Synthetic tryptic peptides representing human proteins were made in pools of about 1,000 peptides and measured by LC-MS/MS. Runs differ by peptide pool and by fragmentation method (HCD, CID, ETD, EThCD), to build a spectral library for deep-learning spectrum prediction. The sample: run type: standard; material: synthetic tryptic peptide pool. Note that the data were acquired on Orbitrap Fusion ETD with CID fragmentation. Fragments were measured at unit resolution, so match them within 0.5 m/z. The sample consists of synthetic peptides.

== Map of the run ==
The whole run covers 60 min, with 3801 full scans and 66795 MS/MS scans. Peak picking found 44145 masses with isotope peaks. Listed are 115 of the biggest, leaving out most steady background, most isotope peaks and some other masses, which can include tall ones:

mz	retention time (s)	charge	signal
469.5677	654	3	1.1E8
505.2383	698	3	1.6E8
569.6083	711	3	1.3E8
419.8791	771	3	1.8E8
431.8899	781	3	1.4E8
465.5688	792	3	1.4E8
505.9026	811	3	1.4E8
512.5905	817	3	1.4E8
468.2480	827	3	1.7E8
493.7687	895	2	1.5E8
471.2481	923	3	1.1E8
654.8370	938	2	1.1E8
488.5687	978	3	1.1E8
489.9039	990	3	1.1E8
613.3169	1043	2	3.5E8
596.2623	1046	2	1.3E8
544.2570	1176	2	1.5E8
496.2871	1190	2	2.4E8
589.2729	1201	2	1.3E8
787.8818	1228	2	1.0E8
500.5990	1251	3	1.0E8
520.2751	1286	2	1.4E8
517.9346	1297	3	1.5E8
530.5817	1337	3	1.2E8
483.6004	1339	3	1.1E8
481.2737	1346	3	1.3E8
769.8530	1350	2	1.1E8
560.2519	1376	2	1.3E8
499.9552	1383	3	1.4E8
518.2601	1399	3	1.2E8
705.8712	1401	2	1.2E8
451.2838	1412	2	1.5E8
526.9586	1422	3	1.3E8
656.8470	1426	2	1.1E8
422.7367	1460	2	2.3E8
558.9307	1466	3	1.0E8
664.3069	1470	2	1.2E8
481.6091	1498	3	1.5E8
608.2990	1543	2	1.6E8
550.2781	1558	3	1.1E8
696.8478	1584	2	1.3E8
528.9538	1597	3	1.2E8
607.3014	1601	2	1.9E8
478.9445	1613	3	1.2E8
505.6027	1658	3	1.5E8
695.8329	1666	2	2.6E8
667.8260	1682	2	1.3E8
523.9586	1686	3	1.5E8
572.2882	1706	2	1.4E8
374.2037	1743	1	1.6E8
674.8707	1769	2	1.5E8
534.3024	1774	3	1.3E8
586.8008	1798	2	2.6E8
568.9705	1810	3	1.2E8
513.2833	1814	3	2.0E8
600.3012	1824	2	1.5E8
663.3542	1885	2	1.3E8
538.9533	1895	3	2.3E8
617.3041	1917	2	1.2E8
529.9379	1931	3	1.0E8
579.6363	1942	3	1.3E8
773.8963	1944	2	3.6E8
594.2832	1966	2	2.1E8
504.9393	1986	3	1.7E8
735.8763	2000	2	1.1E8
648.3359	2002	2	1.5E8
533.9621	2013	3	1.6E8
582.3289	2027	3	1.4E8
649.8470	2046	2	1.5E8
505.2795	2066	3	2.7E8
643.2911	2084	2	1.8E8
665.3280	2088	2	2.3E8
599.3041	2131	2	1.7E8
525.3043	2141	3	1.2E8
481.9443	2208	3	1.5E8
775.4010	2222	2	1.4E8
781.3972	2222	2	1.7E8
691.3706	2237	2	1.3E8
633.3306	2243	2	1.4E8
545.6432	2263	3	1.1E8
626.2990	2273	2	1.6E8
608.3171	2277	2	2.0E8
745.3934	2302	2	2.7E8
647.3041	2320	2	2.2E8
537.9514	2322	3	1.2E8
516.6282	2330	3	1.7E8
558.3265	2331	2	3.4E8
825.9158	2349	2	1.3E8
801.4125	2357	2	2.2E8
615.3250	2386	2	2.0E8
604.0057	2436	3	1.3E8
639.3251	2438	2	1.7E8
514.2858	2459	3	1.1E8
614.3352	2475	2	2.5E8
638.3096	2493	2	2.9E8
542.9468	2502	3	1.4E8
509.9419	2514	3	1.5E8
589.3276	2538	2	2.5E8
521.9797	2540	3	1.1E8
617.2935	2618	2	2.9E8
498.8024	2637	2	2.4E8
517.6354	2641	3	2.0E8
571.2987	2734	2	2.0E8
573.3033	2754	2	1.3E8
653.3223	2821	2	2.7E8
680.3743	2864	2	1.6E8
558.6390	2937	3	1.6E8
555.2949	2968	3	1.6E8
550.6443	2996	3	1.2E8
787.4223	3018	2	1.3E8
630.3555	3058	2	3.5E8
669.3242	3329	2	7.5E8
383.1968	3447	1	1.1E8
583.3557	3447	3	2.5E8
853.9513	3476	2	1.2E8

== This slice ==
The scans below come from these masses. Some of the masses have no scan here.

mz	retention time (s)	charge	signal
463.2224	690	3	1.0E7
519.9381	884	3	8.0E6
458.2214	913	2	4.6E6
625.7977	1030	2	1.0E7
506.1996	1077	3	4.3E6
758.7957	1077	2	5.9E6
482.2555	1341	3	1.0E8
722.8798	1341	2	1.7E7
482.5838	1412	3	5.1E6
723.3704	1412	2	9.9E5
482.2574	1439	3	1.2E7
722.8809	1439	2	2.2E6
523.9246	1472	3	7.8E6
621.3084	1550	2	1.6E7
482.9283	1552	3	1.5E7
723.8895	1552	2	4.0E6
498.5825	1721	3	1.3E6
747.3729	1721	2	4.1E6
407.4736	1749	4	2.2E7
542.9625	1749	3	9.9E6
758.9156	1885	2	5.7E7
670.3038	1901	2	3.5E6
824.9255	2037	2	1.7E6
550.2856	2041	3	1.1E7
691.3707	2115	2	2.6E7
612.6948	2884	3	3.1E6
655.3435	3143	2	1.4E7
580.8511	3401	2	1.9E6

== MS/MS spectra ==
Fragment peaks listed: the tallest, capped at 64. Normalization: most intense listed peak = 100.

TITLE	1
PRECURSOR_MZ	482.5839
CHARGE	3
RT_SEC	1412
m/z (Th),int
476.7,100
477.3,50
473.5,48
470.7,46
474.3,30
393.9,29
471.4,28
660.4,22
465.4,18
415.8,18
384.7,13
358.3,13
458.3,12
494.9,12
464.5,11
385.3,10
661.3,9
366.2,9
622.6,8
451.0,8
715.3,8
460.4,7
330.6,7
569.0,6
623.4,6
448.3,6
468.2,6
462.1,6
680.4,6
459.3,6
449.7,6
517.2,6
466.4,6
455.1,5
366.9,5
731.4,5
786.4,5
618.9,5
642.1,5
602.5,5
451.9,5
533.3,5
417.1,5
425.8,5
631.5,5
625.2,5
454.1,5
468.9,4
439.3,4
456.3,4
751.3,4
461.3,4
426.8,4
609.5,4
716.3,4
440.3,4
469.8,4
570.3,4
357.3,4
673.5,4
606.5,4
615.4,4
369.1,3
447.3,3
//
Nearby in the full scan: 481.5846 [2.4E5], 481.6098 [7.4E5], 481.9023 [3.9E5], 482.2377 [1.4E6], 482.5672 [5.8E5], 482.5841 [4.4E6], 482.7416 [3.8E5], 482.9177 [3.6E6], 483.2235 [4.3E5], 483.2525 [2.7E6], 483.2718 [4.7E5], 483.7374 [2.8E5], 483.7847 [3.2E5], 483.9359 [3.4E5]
Potential peptides:
#1 SDRASPTAN[Deamidated]SGLLR (probable)
Marked peaks:
m/z 458.3: y4
m/z 660.4: y6 +N[Deamidated]S
m/z 731.4: y7 +A
m/z 366.2: y7++
m/z 465.4: y9++ +PT
m/z 622.6: y12++ +RAS
m/z 517.2: b5
m/z 715.3: b7 +PT
m/z 358.3: b7++
m/z 786.4: b8 +A
m/z 393.9: b8++
m/z 494.9: b10++ +N[Deamidated]S
m/z 384.7: b8-H2O++
m/z 476.7: precursor-H2O+++
m/z 661.3: y6 isotope
m/z 716.3: b7 isotope

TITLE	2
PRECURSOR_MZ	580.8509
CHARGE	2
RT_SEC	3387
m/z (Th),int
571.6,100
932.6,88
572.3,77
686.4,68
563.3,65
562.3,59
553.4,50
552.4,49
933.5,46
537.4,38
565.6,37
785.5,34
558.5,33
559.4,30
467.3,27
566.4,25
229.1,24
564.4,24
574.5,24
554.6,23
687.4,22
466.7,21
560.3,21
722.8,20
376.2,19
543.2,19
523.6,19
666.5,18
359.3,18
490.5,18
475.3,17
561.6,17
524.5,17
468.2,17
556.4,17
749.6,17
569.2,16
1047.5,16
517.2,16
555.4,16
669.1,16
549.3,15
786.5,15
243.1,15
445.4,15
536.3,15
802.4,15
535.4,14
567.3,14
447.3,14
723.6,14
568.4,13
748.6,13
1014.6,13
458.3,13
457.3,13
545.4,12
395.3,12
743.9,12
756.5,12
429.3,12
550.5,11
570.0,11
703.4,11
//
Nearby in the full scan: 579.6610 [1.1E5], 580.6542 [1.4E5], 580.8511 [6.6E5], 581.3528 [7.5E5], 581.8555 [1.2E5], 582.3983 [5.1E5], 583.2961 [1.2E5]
Potential peptides: no reliable match

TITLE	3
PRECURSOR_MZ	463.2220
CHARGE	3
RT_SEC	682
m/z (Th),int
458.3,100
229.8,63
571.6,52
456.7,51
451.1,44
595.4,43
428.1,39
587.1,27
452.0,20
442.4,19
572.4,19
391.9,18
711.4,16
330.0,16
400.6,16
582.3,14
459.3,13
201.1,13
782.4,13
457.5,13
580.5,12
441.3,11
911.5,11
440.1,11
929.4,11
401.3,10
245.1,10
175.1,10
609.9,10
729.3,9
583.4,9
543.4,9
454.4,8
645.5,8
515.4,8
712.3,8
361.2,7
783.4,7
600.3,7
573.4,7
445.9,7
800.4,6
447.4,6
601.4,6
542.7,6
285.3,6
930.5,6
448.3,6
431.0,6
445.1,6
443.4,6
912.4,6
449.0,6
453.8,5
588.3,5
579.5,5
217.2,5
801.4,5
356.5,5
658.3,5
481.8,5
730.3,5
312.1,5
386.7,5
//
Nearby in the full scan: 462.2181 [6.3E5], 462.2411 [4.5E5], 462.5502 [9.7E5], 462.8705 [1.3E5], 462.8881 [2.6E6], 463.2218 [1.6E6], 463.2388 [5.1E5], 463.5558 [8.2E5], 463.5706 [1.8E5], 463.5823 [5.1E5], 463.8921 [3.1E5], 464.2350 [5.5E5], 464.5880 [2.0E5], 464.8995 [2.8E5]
Potential peptides:
#1 LC[Carbamidomethyl]SPLSEPGDPSK with an M+1 precursor (possible)
Marked peaks:
m/z 600.3: y6
m/z 729.3: y7 +E
m/z 929.4: y9 +LS
m/z 361.2: b3 +LC[Carbamidomethyl]S
m/z 458.3: b4 +P
m/z 229.8: b4++
m/z 571.6: b5 +L
m/z 658.3: b6 +S
m/z 330.0: b6++
m/z 217.2: y2-NH3
m/z 440.1: b4-H2O
m/z 459.3: b4 isotope
m/z 572.4: b5 isotope
m/z 730.3: y7 isotope
m/z 930.5: y9 isotope

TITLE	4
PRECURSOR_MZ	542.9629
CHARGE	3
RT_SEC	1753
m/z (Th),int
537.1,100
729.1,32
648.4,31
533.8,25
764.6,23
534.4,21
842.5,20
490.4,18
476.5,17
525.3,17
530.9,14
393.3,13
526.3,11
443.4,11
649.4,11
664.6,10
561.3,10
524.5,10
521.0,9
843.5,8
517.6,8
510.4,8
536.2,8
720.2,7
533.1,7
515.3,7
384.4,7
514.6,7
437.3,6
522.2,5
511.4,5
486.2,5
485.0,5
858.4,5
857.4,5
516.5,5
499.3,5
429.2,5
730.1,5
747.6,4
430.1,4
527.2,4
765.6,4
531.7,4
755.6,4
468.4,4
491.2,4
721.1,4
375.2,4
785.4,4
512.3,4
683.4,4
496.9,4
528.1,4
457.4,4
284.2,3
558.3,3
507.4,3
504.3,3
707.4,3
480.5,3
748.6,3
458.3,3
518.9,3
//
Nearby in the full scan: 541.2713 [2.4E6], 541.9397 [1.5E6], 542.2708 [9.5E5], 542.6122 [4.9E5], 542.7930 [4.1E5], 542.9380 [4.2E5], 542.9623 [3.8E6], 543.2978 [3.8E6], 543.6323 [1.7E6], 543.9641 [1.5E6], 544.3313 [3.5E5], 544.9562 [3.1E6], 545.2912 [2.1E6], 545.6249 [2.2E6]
Potential peptides:
#1 VAEVRSSLHSWSLR (confident)
Marked peaks:
m/z 375.2: y3 +SLR
m/z 561.3: y4 +W
m/z 648.4: y5 +S
m/z 785.4: y6 +H
m/z 393.3: y6++
m/z 664.6: y11++
m/z 443.4: y11+++
m/z 729.1: y12++ +E
m/z 764.6: y13++ +A
m/z 842.5: b8
m/z 490.4: b9++ +H
m/z 533.8: b10++ +S
m/z 649.4: y5 isotope
m/z 843.5: b8 isotope

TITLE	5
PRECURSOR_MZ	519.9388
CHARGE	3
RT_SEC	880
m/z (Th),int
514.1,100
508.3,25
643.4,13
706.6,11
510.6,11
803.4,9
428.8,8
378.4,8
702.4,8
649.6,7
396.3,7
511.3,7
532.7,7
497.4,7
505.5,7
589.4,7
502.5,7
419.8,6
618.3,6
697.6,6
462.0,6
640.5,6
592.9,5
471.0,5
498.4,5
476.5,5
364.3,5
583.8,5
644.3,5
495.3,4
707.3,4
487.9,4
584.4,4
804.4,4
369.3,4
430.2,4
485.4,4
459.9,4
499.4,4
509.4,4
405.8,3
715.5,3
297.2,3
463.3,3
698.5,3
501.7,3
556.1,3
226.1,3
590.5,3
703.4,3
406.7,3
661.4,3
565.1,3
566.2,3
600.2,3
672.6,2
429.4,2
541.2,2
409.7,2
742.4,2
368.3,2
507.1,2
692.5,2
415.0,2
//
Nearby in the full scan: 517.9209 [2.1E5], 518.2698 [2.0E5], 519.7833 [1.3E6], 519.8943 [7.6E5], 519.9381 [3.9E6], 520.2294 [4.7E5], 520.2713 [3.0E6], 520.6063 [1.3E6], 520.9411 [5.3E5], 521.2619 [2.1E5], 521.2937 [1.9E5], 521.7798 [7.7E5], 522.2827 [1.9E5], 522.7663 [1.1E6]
Potential peptides:
#1 RSGETSHTISQLNK (confident)
Marked peaks:
m/z 589.4: y5
m/z 702.4: y6 +I
m/z 803.4: y7 +T
m/z 430.2: b4
m/z 618.3: b6 +TS
m/z 428.8: b8++ +HT
m/z 706.6: b13++
m/z 226.1: b2-H2O
m/z 590.5: y5 isotope
m/z 703.4: y6 isotope
m/z 804.4: y7 isotope

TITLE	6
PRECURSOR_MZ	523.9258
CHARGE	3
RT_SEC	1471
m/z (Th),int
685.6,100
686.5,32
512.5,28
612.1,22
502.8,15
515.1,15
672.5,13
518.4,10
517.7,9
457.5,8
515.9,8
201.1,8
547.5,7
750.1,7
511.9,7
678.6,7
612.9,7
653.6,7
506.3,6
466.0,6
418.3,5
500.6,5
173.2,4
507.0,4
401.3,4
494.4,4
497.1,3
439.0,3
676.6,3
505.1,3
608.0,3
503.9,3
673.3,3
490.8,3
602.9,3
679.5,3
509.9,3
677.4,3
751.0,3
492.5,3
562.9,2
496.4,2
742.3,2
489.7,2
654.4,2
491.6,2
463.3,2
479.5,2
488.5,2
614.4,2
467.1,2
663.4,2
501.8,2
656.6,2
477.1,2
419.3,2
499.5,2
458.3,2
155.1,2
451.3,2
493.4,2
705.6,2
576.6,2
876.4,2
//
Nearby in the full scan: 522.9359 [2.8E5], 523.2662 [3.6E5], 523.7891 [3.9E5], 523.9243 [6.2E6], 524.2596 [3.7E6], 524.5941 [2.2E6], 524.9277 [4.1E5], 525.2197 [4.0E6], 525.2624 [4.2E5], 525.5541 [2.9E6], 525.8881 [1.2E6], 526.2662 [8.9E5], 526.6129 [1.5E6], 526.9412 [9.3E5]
Potential peptides: unassigned

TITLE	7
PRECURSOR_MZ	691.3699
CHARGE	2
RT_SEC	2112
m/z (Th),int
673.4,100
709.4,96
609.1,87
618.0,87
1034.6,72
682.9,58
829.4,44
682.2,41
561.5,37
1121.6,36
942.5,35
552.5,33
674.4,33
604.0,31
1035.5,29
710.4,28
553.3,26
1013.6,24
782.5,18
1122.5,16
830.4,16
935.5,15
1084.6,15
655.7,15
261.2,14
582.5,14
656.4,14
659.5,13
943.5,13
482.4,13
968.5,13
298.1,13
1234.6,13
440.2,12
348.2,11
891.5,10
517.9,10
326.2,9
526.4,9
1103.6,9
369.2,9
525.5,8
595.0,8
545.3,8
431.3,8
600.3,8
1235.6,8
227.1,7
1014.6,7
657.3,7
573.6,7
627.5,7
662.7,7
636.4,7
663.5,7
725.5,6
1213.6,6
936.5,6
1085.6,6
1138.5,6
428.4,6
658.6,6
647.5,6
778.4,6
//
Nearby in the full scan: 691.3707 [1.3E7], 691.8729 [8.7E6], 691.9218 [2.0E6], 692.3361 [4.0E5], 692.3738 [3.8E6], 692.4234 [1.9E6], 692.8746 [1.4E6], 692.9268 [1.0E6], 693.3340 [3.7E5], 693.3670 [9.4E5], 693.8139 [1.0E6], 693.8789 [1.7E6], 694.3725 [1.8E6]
Potential peptides:
#1 APEAALRPEVSLE (confident)
Marked peaks:
m/z 261.2: y2 +LE
m/z 348.2: y3 +S
m/z 673.4: y6 +PEV
m/z 829.4: y7 +R
m/z 942.5: y8 +L
m/z 1013.6: y9 +A
m/z 1084.6: y10 +A
m/z 1213.6: y11 +E
m/z 298.1: b3 +APE
m/z 369.2: b4 +A
m/z 440.2: b5 +A
m/z 709.4: b7 +LR
m/z 935.5: b9 +PE
m/z 1034.6: b10 +V
m/z 517.9: b10++
m/z 1121.6: b11 +S
m/z 561.5: b11++
m/z 1234.6: b12 +L
m/z 618.0: b12++
m/z 1103.6: b11-H2O
m/z 778.4: a8
m/z 682.2: precursor-H2O++
m/z 674.4: y6 isotope
m/z 710.4: b7 isotope
m/z 830.4: y7 isotope
m/z 936.5: b9 isotope
m/z 943.5: y8 isotope
m/z 1014.6: y9 isotope
m/z 1035.5: b10 isotope
m/z 1085.6: y10 isotope
m/z 1122.5: b11 isotope
m/z 1235.6: b12 isotope

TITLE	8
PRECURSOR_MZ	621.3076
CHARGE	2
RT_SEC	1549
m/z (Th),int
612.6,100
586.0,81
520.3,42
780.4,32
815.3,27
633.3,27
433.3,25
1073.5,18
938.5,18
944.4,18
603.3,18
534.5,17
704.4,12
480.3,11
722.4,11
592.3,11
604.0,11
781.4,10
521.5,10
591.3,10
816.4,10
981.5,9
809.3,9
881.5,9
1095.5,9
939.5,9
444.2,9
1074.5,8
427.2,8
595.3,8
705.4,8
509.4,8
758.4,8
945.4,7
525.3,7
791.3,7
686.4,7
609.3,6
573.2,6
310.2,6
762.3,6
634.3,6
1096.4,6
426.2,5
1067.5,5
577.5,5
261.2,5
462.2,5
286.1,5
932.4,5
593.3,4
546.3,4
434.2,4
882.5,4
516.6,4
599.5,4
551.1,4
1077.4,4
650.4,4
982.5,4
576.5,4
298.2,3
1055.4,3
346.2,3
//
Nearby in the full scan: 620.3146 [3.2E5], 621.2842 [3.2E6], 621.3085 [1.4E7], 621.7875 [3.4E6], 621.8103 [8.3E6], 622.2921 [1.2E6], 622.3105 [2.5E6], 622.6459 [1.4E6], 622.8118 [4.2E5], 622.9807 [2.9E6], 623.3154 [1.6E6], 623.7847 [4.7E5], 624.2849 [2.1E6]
Potential peptides: none found

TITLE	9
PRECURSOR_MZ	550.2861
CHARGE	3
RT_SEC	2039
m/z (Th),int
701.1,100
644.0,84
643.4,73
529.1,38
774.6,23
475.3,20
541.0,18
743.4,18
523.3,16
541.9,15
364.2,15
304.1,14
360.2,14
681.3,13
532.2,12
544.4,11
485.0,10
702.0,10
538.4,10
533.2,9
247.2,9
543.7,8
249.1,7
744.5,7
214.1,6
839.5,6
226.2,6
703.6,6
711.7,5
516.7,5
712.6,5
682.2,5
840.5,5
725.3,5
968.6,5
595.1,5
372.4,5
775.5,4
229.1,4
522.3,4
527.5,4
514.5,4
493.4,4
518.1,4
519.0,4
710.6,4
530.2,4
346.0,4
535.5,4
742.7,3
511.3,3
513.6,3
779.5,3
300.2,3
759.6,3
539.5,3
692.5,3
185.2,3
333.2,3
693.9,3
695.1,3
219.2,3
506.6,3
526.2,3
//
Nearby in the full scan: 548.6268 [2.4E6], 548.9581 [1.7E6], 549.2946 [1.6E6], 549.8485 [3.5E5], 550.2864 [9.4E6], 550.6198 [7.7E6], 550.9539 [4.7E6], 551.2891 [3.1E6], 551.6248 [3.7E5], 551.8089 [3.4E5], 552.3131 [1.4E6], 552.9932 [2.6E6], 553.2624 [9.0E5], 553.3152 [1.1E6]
Potential peptides:
#1 TM[Oxidation]DPGYPKPITVWK (confident)
Marked peaks:
m/z 333.2: y2 +WK
m/z 743.4: y6
m/z 968.6: y8 +PK
m/z 485.0: y8++
m/z 643.4: y11++ +PGY
m/z 701.1: y12++ +D
m/z 774.6: y13++ +M[Oxidation]
m/z 249.1: b2 +TM[Oxidation]
m/z 364.2: b3 +D
m/z 518.1: b5 +PG
m/z 681.3: b6 +Y
m/z 544.4: precursor-H2O+++
m/z 682.2: b6 isotope
m/z 744.5: y6 isotope

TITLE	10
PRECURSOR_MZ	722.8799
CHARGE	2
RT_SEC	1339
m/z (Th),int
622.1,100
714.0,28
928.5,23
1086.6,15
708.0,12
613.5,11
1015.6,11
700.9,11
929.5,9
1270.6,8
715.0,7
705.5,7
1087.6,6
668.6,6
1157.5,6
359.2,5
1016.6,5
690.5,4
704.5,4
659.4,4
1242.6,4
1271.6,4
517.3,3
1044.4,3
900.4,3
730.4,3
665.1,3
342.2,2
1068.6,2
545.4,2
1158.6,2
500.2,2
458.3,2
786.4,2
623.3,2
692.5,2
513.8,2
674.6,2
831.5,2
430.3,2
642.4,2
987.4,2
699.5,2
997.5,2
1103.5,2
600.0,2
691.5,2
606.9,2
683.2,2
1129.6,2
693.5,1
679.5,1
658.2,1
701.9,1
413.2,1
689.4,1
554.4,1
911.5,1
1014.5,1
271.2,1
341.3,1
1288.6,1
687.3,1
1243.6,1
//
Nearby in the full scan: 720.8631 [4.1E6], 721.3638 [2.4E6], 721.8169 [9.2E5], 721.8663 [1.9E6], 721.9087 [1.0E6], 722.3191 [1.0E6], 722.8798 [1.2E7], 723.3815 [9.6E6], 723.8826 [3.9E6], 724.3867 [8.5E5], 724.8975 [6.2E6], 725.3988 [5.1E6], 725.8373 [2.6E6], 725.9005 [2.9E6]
Against scan 1, the neutral mass is about 0.98 Da lighter. The peaks in common include that scan's b5, b8 and y4.
Potential peptides:
#1 SDRASPTANSGLLR (confident)
Marked peaks:
m/z 458.3: y4
m/z 545.4: y5 +S
m/z 659.4: y6 +N
m/z 730.4: y7 +A
m/z 928.5: y9 +PT
m/z 1015.6: y10 +S
m/z 1086.6: y11 +A
m/z 622.1: y12++ +R
m/z 359.2: b3 +SDR
m/z 517.3: b5 +AS
m/z 786.4: b8 +PTA
m/z 900.4: b9 +N
m/z 987.4: b10 +S
m/z 1044.4: b11 +G
m/z 1157.5: b12 +L
m/z 1270.6: b13 +L
m/z 1068.6: y11-H2O
m/z 342.2: b3-NH3
m/z 500.2: b5-NH3
m/z 714.0: precursor-H2O++
m/z 929.5: y9 isotope
m/z 1016.6: y10 isotope
m/z 1087.6: y11 isotope
m/z 1158.6: b12 isotope
m/z 1271.6: b13 isotope

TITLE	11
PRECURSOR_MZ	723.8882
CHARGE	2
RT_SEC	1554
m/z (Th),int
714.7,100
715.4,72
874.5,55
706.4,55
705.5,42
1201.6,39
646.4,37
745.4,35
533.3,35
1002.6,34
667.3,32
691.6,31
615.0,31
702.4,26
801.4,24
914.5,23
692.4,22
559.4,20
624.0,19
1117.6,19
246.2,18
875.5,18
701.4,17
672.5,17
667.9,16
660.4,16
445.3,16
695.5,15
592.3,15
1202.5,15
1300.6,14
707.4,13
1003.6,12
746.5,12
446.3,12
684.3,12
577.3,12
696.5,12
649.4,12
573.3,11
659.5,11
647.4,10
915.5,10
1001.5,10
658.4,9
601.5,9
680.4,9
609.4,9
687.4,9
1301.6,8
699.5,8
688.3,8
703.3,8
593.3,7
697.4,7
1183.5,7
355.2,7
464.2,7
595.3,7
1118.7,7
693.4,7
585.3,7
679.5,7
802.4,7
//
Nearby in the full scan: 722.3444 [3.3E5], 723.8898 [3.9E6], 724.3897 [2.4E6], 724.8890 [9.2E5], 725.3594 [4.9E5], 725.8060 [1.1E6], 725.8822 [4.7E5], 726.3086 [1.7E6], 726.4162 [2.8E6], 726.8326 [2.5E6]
Potential peptides:
#1 LSEDKEVLSAEVK (confident)
Marked peaks:
m/z 246.2: y2 +VK
m/z 446.3: y4 +AE
m/z 533.3: y5 +S
m/z 646.4: y6 +L
m/z 745.4: y7 +V
m/z 874.5: y8 +E
m/z 1002.6: y9 +K
m/z 1117.6: y10 +D
m/z 559.4: y10++
m/z 624.0: y11++ +E
m/z 667.3: y12++ +S
m/z 445.3: b4
m/z 573.3: b5 +K
m/z 702.4: b6 +E
m/z 801.4: b7 +V
m/z 914.5: b8 +L
m/z 1001.5: b9 +S
m/z 1201.6: b11 +AE
m/z 601.5: b11++
m/z 1300.6: b12 +V
m/z 615.0: y11-H2O++
m/z 658.4: y12-H2O++
m/z 684.3: b6-H2O
m/z 1183.5: b11-H2O
m/z 714.7: precursor-H2O++
m/z 647.4: y6 isotope
m/z 703.3: b6 isotope
m/z 746.5: y7 isotope
m/z 802.4: b7 isotope
m/z 875.5: y8 isotope
m/z 915.5: b8 isotope
m/z 1003.6: y9 isotope
m/z 1118.7: y10 isotope
m/z 1202.5: b11 isotope
m/z 1301.6: b12 isotope

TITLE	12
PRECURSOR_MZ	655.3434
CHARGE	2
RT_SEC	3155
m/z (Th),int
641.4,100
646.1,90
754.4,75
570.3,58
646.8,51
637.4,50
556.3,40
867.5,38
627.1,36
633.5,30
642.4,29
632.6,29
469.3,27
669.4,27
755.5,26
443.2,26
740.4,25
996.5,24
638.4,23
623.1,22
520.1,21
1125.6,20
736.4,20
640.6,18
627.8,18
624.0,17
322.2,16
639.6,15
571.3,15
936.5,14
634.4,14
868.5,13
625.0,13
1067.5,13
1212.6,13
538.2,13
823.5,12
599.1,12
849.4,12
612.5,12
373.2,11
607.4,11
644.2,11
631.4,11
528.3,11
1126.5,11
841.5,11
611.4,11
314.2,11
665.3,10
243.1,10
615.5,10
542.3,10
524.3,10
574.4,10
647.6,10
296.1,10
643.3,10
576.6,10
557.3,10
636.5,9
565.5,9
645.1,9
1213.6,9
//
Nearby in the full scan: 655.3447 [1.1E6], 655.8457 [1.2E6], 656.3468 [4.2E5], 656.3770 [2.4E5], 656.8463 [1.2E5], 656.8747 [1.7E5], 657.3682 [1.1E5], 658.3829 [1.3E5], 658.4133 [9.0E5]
Potential peptides:
#1 PSEELLATFFR (confident)
Marked peaks:
m/z 322.2: y2 +FR
m/z 469.3: y3 +F
m/z 570.3: y4 +T
m/z 641.4: y5 +A
m/z 754.4: y6 +L
m/z 867.5: y7 +L
m/z 996.5: y8 +E
m/z 1125.6: y9 +E
m/z 1212.6: y10 +S
m/z 314.2: b3 +PSE
m/z 443.2: b4 +E
m/z 556.3: b5 +L
m/z 669.4: b6 +L
m/z 740.4: b7 +A
m/z 841.5: b8 +T
m/z 296.1: b3-H2O
m/z 538.2: b5-H2O
m/z 823.5: b8-H2O
m/z 528.3: a5
m/z 646.1: precursor-H2O++
m/z 557.3: b5 isotope
m/z 571.3: y4 isotope
m/z 642.4: y5 isotope
m/z 755.5: y6 isotope
m/z 868.5: y7 isotope
m/z 1126.5: y9 isotope
m/z 1213.6: y10 isotope

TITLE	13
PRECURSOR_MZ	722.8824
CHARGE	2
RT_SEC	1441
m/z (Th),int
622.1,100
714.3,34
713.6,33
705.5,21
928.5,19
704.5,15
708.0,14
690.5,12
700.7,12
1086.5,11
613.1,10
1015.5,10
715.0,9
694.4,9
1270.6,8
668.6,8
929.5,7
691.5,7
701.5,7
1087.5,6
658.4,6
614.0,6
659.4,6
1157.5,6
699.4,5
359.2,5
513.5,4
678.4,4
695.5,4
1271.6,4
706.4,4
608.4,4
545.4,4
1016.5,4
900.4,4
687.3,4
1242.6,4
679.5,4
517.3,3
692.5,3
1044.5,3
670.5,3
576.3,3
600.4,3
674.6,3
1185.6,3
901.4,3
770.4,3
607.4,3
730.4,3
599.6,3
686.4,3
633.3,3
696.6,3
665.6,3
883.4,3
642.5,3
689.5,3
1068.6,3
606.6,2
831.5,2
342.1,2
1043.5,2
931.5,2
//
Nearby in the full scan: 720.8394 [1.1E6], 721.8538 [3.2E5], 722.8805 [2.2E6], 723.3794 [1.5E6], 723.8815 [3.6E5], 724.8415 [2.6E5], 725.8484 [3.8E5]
Same precursor as scan 10, but 2 min later. Recurring here: scan 10's b12, b13, y5, y7, y9, y10, y11 and y12++.
Potential peptides:
#1 SDRASPTANSGLLR (confident)
Marked peaks:
m/z 545.4: y5
m/z 730.4: y7 +AN
m/z 831.5: y8 +T
m/z 928.5: y9 +P
m/z 1015.5: y10 +S
m/z 1086.5: y11 +A
m/z 622.1: y12++ +R
m/z 359.2: b3 +SDR
m/z 517.3: b5 +AS
m/z 900.4: b9
m/z 1044.5: b11 +SG
m/z 1157.5: b12 +L
m/z 1270.6: b13 +L
m/z 1068.6: y11-H2O
m/z 342.1: b3-NH3
m/z 883.4: b9-NH3
m/z 687.3: a7
m/z 714.3: precursor-H2O++
m/z 901.4: b9 isotope
m/z 929.5: y9 isotope
m/z 1016.5: y10 isotope
m/z 1087.5: y11 isotope
m/z 1271.6: b13 isotope

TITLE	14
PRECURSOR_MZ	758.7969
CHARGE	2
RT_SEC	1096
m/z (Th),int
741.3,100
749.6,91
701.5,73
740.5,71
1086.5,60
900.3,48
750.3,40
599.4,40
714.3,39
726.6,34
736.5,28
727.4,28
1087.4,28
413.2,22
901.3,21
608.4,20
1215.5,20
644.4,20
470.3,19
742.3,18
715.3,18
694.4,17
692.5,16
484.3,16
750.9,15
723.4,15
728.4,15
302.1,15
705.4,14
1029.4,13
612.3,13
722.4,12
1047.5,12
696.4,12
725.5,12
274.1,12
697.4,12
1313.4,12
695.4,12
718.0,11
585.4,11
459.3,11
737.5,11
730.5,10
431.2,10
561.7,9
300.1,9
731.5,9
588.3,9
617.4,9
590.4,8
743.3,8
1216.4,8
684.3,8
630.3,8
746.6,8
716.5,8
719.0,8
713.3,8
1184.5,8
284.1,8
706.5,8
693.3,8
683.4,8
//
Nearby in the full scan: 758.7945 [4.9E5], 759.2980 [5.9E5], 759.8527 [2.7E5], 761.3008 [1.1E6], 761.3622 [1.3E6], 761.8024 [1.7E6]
Potential peptides:
#1 DWEGEGEEDHEGK (confident)
Marked peaks:
m/z 470.3: y4
m/z 585.4: y5 +D
m/z 714.3: y6 +E
m/z 900.3: y8 +GE
m/z 1086.5: y10 +GE
m/z 1215.5: y11 +E
m/z 608.4: y11++
m/z 701.5: y12++ +W
m/z 302.1: b2 +DW
m/z 431.2: b3 +E
m/z 617.4: b5 +GE
m/z 1047.5: b9
m/z 1184.5: b10 +H
m/z 1313.4: b11 +E
m/z 696.4: y6-H2O
m/z 599.4: y11-H2O++
m/z 284.1: b2-H2O
m/z 274.1: a2
m/z 413.2: b3-H2O or y7-H2O++
m/z 1029.4: y9 or b9-H2O
m/z 749.6: precursor-H2O++
m/z 715.3: y6 isotope
m/z 901.3: y8 isotope
m/z 1087.4: y10 isotope
m/z 1216.4: y11 isotope

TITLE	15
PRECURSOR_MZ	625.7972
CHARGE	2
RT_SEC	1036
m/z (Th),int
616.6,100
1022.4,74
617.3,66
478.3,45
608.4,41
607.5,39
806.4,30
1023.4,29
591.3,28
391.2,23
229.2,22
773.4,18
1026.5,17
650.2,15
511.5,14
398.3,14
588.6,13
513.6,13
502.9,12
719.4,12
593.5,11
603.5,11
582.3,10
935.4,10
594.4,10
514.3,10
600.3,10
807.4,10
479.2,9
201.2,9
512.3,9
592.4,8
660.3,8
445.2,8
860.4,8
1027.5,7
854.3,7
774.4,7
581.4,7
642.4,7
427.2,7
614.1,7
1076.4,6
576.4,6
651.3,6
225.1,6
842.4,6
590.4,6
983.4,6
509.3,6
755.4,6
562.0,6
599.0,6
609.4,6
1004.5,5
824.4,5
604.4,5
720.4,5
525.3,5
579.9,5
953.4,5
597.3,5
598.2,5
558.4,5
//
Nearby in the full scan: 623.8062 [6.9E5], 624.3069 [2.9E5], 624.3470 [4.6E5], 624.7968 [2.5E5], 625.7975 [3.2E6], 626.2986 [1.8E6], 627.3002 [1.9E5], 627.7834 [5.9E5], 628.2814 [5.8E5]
Potential peptides:
#1 VESESQLSSER (confident)
Marked peaks:
m/z 391.2: y3 +SER
m/z 478.3: y4 +S
m/z 591.3: y5 +L
m/z 719.4: y6 +Q
m/z 806.4: y7 +S
m/z 935.4: y8 +E
m/z 1022.4: y9 +S
m/z 576.4: y10++ +E
m/z 229.2: b2 +VE
m/z 445.2: b4 +SE
m/z 660.3: b6 +SQ
m/z 773.4: b7 +L
m/z 860.4: b8 +S
m/z 1076.4: b10 +SE
m/z 1004.5: y9-H2O
m/z 502.9: y9-H2O++
m/z 427.2: b4-H2O
m/z 514.3: b5-H2O
m/z 642.4: b6-H2O
m/z 755.4: b7-H2O
m/z 842.4: b8-H2O
m/z 201.2: a2
m/z 616.6: precursor-H2O++
m/z 479.2: y4 isotope
m/z 592.4: y5 isotope
m/z 720.4: y6 isotope
m/z 774.4: b7 isotope
m/z 807.4: y7 isotope
m/z 1023.4: y9 isotope

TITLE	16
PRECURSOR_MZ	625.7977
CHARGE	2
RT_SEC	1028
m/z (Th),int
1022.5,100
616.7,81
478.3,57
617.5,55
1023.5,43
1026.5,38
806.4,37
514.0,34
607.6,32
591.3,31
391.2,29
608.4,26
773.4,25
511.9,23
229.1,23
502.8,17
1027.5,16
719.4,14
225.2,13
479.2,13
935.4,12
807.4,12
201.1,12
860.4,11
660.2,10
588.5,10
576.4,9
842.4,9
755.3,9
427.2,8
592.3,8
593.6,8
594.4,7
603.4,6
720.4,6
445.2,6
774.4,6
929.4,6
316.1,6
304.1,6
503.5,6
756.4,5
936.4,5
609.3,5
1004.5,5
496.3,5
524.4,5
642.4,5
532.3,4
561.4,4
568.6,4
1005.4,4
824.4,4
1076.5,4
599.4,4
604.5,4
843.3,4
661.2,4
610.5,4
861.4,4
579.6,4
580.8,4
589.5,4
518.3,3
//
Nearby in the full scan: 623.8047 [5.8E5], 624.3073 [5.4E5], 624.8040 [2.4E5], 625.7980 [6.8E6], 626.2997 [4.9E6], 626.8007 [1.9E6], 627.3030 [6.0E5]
The same precursor as scan 15 and at about the same time. Shared peaks include scan 15's y3, y4, y5, y6, y7, y8, y9 and y10++.
Potential peptides:
#1 VESESQLSSER (confident)
Marked peaks:
m/z 304.1: y2 +ER
m/z 391.2: y3 +S
m/z 478.3: y4 +S
m/z 591.3: y5 +L
m/z 719.4: y6 +Q
m/z 806.4: y7 +S
m/z 935.4: y8 +E
m/z 1022.5: y9 +S
m/z 511.9: y9++
m/z 576.4: y10++ +E
m/z 229.1: b2 +VE
m/z 316.1: b3 +S
m/z 445.2: b4 +E
m/z 532.3: b5 +S
m/z 660.2: b6 +Q
m/z 773.4: b7 +L
m/z 860.4: b8 +S
m/z 1076.5: b10 +SE
m/z 1004.5: y9-H2O
m/z 502.8: y9-H2O++
m/z 427.2: b4-H2O
m/z 642.4: b6-H2O
m/z 755.3: b7-H2O
m/z 842.4: b8-H2O
m/z 929.4: b9-H2O
m/z 201.1: a2
m/z 616.7: precursor-H2O++
m/z 479.2: y4 isotope
m/z 592.3: y5 isotope
m/z 661.2: b6 isotope
m/z 720.4: y6 isotope
m/z 774.4: b7 isotope
m/z 807.4: y7 isotope
m/z 861.4: b8 isotope
m/z 936.4: y8 isotope
m/z 1023.5: y9 isotope

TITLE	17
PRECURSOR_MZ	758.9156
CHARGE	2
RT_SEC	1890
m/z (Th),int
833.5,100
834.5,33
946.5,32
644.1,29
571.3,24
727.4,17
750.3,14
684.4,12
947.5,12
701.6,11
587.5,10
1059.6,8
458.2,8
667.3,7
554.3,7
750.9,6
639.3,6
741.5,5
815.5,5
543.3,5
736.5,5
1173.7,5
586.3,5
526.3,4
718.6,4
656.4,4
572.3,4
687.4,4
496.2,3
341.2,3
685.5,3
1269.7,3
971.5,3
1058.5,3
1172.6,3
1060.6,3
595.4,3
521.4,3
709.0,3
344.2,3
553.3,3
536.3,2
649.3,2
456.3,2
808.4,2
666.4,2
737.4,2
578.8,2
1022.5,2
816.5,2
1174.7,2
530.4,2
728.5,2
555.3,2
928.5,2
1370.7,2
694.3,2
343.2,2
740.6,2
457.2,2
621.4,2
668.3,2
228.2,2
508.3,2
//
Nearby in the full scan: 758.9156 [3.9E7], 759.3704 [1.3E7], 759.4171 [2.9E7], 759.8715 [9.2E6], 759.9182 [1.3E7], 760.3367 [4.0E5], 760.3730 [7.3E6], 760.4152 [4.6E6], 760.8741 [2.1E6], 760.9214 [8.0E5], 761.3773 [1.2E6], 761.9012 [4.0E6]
Potential peptides:
#1 DDINLLPSKSSVTK (confident)
Marked peaks:
m/z 521.4: y5
m/z 649.3: y6 +K
m/z 736.5: y7 +S
m/z 833.5: y8 +P
m/z 946.5: y9 +L
m/z 1059.6: y10 +L
m/z 530.4: y10++
m/z 1173.7: y11 +N
m/z 587.5: y11++
m/z 644.1: y12++ +I
m/z 701.6: y13++ +D
m/z 344.2: b3 +DDI
m/z 458.2: b4 +N
m/z 571.3: b5 +L
m/z 684.4: b6 +L
m/z 1269.7: b12
m/z 1370.7: b13 +T
m/z 815.5: y8-H2O
m/z 928.5: y9-H2O
m/z 553.3: b5-H2O
m/z 554.3: b5-NH3
m/z 666.4: b6-H2O
m/z 667.3: b6-NH3
m/z 543.3: a5
m/z 656.4: a6
m/z 555.3: b5-NH3 isotope
m/z 572.3: b5 isotope
m/z 668.3: b6-NH3 isotope
m/z 685.5: b6 isotope
m/z 737.4: y7 isotope
m/z 834.5: y8 isotope
m/z 947.5: y9 isotope
m/z 1060.6: y10 isotope
m/z 1174.7: y11 isotope

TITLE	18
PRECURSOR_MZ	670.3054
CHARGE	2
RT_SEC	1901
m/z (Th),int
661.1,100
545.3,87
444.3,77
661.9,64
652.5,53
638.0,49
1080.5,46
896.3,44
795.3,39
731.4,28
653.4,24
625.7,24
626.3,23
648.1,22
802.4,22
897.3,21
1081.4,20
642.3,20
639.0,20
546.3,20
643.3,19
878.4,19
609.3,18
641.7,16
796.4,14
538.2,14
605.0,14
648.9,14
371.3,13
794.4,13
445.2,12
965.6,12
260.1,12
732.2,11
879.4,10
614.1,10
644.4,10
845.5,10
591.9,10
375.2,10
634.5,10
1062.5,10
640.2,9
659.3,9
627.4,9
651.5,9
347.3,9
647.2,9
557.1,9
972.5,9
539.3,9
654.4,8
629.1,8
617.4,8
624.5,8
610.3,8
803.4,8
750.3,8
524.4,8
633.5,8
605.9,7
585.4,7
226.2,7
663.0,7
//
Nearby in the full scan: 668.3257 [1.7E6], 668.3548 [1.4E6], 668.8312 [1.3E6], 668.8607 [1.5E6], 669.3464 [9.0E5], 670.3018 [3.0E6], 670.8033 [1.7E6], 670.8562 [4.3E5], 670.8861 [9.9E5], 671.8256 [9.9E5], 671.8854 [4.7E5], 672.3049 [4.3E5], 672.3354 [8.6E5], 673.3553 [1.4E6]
Potential peptides:
#1 MQDYAWTPKEA (confident)
Marked peaks:
m/z 347.3: y3 +KEA
m/z 444.3: y4 +P
m/z 545.3: y5 +T
m/z 731.4: y6 +W
m/z 802.4: y7 +A
m/z 965.6: y8 +Y
m/z 1080.5: y9 +D
m/z 605.0: y10++ +Q
m/z 260.1: b2 +MQ
m/z 375.2: b3 +D
m/z 538.2: b4 +Y
m/z 609.3: b5 +A
m/z 795.3: b6 +W
m/z 896.3: b7 +T
m/z 1062.5: y9-H2O
m/z 878.4: b7-H2O
m/z 661.1: precursor-H2O++
m/z 445.2: y4 isotope
m/z 546.3: y5 isotope
m/z 610.3: b5 isotope
m/z 732.2: y6 isotope
m/z 796.4: b6 isotope
m/z 803.4: y7 isotope
m/z 879.4: b7-H2O isotope
m/z 897.3: b7 isotope
m/z 1081.4: y9 isotope

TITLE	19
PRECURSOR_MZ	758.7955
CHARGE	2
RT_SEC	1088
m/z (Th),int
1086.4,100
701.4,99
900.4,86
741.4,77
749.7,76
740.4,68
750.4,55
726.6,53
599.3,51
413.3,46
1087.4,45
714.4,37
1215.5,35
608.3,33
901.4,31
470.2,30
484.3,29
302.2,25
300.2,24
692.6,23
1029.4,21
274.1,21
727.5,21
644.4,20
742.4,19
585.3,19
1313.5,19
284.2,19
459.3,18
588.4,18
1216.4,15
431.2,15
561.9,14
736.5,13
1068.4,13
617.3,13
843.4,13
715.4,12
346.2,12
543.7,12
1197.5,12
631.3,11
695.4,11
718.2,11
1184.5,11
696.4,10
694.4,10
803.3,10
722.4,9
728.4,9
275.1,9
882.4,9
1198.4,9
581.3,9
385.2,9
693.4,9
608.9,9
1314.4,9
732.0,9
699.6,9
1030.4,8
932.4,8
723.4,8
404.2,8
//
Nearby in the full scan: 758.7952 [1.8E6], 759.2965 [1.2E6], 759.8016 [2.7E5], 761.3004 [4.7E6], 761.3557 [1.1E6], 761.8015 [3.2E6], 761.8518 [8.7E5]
Same precursor as scan 14 and at about the same time. Shared peaks include that scan's b11, y5, y6, y8, y10, y11, y11++ and y12++.
Potential peptides:
#1 DWEGEGEEDHEGK (confident)
Marked peaks:
m/z 585.3: y5
m/z 714.4: y6 +E
m/z 843.4: y7 +E
m/z 900.4: y8 +G
m/z 1029.4: y9 +E
m/z 1086.4: y10 +G
m/z 543.7: y10++
m/z 1215.5: y11 +E
m/z 608.3: y11++
m/z 701.4: y12++ +W
m/z 302.2: b2 +DW
m/z 431.2: b3 +E
m/z 617.3: b5 +GE
m/z 803.3: b7 +GE
m/z 932.4: b8 +E
m/z 1184.5: b10 +DH
m/z 1313.5: b11 +E
m/z 882.4: y8-H2O
m/z 1068.4: y10-H2O
m/z 1197.5: y11-H2O
m/z 284.2: b2-H2O
m/z 274.1: a2
m/z 413.3: b3-H2O or y7-H2O++
m/z 470.2: y4 or b4-H2O
m/z 599.3: y11-H2O++ or b5-H2O
m/z 749.7: precursor-H2O++
m/z 715.4: y6 isotope
m/z 901.4: y8 isotope
m/z 1030.4: y9 isotope
m/z 1087.4: y10 isotope
m/z 1216.4: y11 isotope
m/z 1314.4: b11 isotope

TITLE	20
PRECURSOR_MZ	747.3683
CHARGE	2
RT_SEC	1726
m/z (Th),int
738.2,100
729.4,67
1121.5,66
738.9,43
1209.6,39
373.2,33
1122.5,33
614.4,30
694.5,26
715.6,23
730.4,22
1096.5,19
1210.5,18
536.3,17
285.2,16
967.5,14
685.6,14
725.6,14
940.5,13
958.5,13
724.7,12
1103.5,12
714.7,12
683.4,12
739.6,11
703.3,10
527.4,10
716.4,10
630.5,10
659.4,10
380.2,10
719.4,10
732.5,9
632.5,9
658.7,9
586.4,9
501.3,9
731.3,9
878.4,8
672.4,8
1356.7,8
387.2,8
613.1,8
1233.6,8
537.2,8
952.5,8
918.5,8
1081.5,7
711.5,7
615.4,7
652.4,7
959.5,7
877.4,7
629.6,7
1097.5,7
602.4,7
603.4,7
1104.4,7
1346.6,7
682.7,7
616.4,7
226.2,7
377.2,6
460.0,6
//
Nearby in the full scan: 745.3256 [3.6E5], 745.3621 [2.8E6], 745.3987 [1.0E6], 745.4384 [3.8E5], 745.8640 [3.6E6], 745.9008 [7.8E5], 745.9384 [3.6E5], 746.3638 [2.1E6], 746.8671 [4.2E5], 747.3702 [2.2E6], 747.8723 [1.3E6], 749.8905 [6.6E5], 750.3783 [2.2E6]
Potential peptides:
#1 HFLEGTSSVYPKE (confident)
Marked peaks:
m/z 373.2: y3 +PKE
m/z 536.3: y4 +Y
m/z 967.5: y9
m/z 1096.5: y10 +E
m/z 1209.6: y11 +L
m/z 1356.7: y12 +F
m/z 285.2: b2 +HF
m/z 527.4: b4 +LE
m/z 958.5: b9
m/z 1121.5: b10 +Y
m/z 1346.6: b12 +PK
m/z 380.2: b3-H2O
m/z 940.5: b9-H2O
m/z 1103.5: b10-H2O
m/z 738.2: precursor-H2O++
m/z 537.2: y4 isotope
m/z 959.5: b9 isotope
m/z 1097.5: y10 isotope
m/z 1104.4: b10-H2O isotope
m/z 1122.5: b10 isotope
m/z 1210.5: y11 isotope

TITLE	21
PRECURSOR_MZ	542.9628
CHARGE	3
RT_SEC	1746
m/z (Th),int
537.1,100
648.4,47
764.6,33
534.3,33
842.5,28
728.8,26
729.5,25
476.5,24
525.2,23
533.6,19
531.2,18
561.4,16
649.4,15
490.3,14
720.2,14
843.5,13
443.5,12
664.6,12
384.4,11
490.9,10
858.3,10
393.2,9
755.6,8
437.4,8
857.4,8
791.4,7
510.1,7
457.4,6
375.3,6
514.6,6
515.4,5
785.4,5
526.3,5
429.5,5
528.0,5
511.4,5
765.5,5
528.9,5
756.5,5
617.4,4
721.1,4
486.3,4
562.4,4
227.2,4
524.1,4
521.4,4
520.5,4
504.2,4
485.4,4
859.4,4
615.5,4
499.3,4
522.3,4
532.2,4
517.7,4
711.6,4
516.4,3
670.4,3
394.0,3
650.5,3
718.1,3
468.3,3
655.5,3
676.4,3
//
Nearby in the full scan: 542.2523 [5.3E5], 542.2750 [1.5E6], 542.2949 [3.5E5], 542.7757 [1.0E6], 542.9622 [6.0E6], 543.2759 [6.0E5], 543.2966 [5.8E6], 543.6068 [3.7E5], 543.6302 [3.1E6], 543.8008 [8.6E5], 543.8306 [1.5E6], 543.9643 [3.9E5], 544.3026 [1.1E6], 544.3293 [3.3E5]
Same precursor as scan 4 and at about the same time. The peaks in common include scan 4's y4, y5, y6, y6++, y11++, y11+++, y12++ and y13++.
Potential peptides:
#1 VAEVRSSLHSWSLR (confident)
Marked peaks:
m/z 375.3: y3 +SLR
m/z 561.4: y4 +W
m/z 648.4: y5 +S
m/z 785.4: y6 +H
m/z 393.2: y6++
m/z 664.6: y11++
m/z 443.5: y11+++
m/z 728.8: y12++ +E
m/z 764.6: y13++ +A
m/z 842.5: b8
m/z 490.3: b9++ +H
m/z 562.4: y4 isotope
m/z 649.4: y5 isotope
m/z 843.5: b8 isotope

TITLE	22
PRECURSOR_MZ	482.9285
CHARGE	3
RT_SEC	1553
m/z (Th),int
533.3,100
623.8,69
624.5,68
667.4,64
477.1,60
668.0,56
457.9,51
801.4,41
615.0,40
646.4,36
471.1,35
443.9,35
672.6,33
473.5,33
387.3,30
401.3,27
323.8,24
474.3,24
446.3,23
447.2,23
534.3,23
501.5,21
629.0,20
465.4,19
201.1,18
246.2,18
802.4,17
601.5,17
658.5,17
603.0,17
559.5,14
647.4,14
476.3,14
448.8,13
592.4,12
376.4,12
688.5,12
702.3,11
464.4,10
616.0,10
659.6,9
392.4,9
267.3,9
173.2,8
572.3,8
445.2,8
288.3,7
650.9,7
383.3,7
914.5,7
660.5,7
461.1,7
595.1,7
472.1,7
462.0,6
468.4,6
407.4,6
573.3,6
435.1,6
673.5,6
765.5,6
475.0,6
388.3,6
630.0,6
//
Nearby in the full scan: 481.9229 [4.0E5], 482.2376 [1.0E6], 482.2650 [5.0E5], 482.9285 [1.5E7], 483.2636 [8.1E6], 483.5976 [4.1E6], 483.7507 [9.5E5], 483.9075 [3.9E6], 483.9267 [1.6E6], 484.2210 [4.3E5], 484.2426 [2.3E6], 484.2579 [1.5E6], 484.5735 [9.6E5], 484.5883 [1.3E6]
Same neutral mass as scan 11, in a different charge state and at about the same time. Recurring here: scan 11's b11++, y2, y4, y5, y6, y10++, y11++ and y12++.
Potential peptides:
#1 LSEDKEVLSAEVK (confident)
Marked peaks:
m/z 246.2: y2 +VK
m/z 446.3: y4 +AE
m/z 533.3: y5 +S
m/z 267.3: y5++
m/z 646.4: y6 +L
m/z 323.8: y6++
m/z 559.5: y10++
m/z 623.8: y11++ +E
m/z 667.4: y12++ +S
m/z 201.1: b2 +LS
m/z 702.3: b6
m/z 801.4: b7 +V
m/z 401.3: b7++
m/z 914.5: b8 +L
m/z 457.9: b8++
m/z 501.5: b9++ +S
m/z 601.5: b11++ +AE
m/z 650.9: b12++ +V
m/z 658.5: y12-H2O++
m/z 392.4: b7-H2O++
m/z 448.8: b8-H2O++
m/z 592.4: b11-H2O++
m/z 173.2: a2
m/z 477.1: precursor-H2O+++
m/z 534.3: y5 isotope
m/z 647.4: y6 isotope
m/z 802.4: b7 isotope

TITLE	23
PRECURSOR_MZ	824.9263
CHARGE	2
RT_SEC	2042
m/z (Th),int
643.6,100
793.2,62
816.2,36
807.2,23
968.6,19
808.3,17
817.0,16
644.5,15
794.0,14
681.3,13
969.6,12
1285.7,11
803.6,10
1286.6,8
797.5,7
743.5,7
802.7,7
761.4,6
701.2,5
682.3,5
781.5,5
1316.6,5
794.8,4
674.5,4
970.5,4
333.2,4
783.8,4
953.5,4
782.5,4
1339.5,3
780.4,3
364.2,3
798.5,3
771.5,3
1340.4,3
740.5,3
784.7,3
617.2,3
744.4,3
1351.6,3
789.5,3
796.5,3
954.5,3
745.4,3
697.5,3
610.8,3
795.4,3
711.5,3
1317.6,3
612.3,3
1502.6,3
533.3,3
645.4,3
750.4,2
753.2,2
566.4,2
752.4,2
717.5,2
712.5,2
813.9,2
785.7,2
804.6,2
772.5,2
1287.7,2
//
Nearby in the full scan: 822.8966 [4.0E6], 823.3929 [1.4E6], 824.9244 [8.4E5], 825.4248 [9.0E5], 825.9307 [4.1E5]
Same neutral mass as scan 9, at another charge and at about the same time. The peaks in common include that scan's b3, b6, y2, y6, y8 and y11++.
Potential peptides:
#1 TM[Oxidation]DPGYPKPITVWK (confident)
Marked peaks:
m/z 333.2: y2 +WK
m/z 533.3: y4 +TV
m/z 743.5: y6 +PI
m/z 968.6: y8 +PK
m/z 566.4: y9++ +Y
m/z 1285.7: y11 +PG
m/z 643.6: y11++
m/z 364.2: b3 +TM[Oxidation]D
m/z 681.3: b6 +PGY
m/z 1316.6: b12
m/z 1502.6: b13 +W
m/z 816.2: precursor-H2O++
m/z 682.3: b6 isotope
m/z 744.4: y6 isotope
m/z 969.6: y8 isotope
m/z 1286.6: y11 isotope
m/z 1317.6: b12 isotope

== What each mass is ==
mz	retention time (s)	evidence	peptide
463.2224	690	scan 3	LC[Carbamidomethyl]SPLSEPGDPSK with an M+1 precursor (only a guess)
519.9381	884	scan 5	RSGETSHTISQLNK
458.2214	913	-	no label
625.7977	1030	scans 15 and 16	VESESQLSSER
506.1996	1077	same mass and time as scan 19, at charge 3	DWEGEGEEDHEGK
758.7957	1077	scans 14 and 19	DWEGEGEEDHEGK
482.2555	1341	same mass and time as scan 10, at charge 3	SDRASPTANSGLLR
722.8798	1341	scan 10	SDRASPTANSGLLR
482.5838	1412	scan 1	SDRASPTAN[Deamidated]SGLLR
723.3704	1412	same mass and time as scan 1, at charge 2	SDRASPTAN[Deamidated]SGLLR
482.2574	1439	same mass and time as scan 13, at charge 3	SDRASPTANSGLLR
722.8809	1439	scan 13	SDRASPTANSGLLR
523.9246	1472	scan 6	no label
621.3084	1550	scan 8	no label
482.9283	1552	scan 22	LSEDKEVLSAEVK
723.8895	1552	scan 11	LSEDKEVLSAEVK
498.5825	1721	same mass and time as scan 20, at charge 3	HFLEGTSSVYPKE
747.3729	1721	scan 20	HFLEGTSSVYPKE
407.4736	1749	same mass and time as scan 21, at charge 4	VAEVRSSLHSWSLR
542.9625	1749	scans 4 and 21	VAEVRSSLHSWSLR
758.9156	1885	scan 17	DDINLLPSKSSVTK
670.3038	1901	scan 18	MQDYAWTPKEA
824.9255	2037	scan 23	TM[Oxidation]DPGYPKPITVWK
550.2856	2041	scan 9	TM[Oxidation]DPGYPKPITVWK
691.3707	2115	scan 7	APEAALRPEVSLE
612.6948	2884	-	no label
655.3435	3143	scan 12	PSEELLATFFR
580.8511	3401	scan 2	no label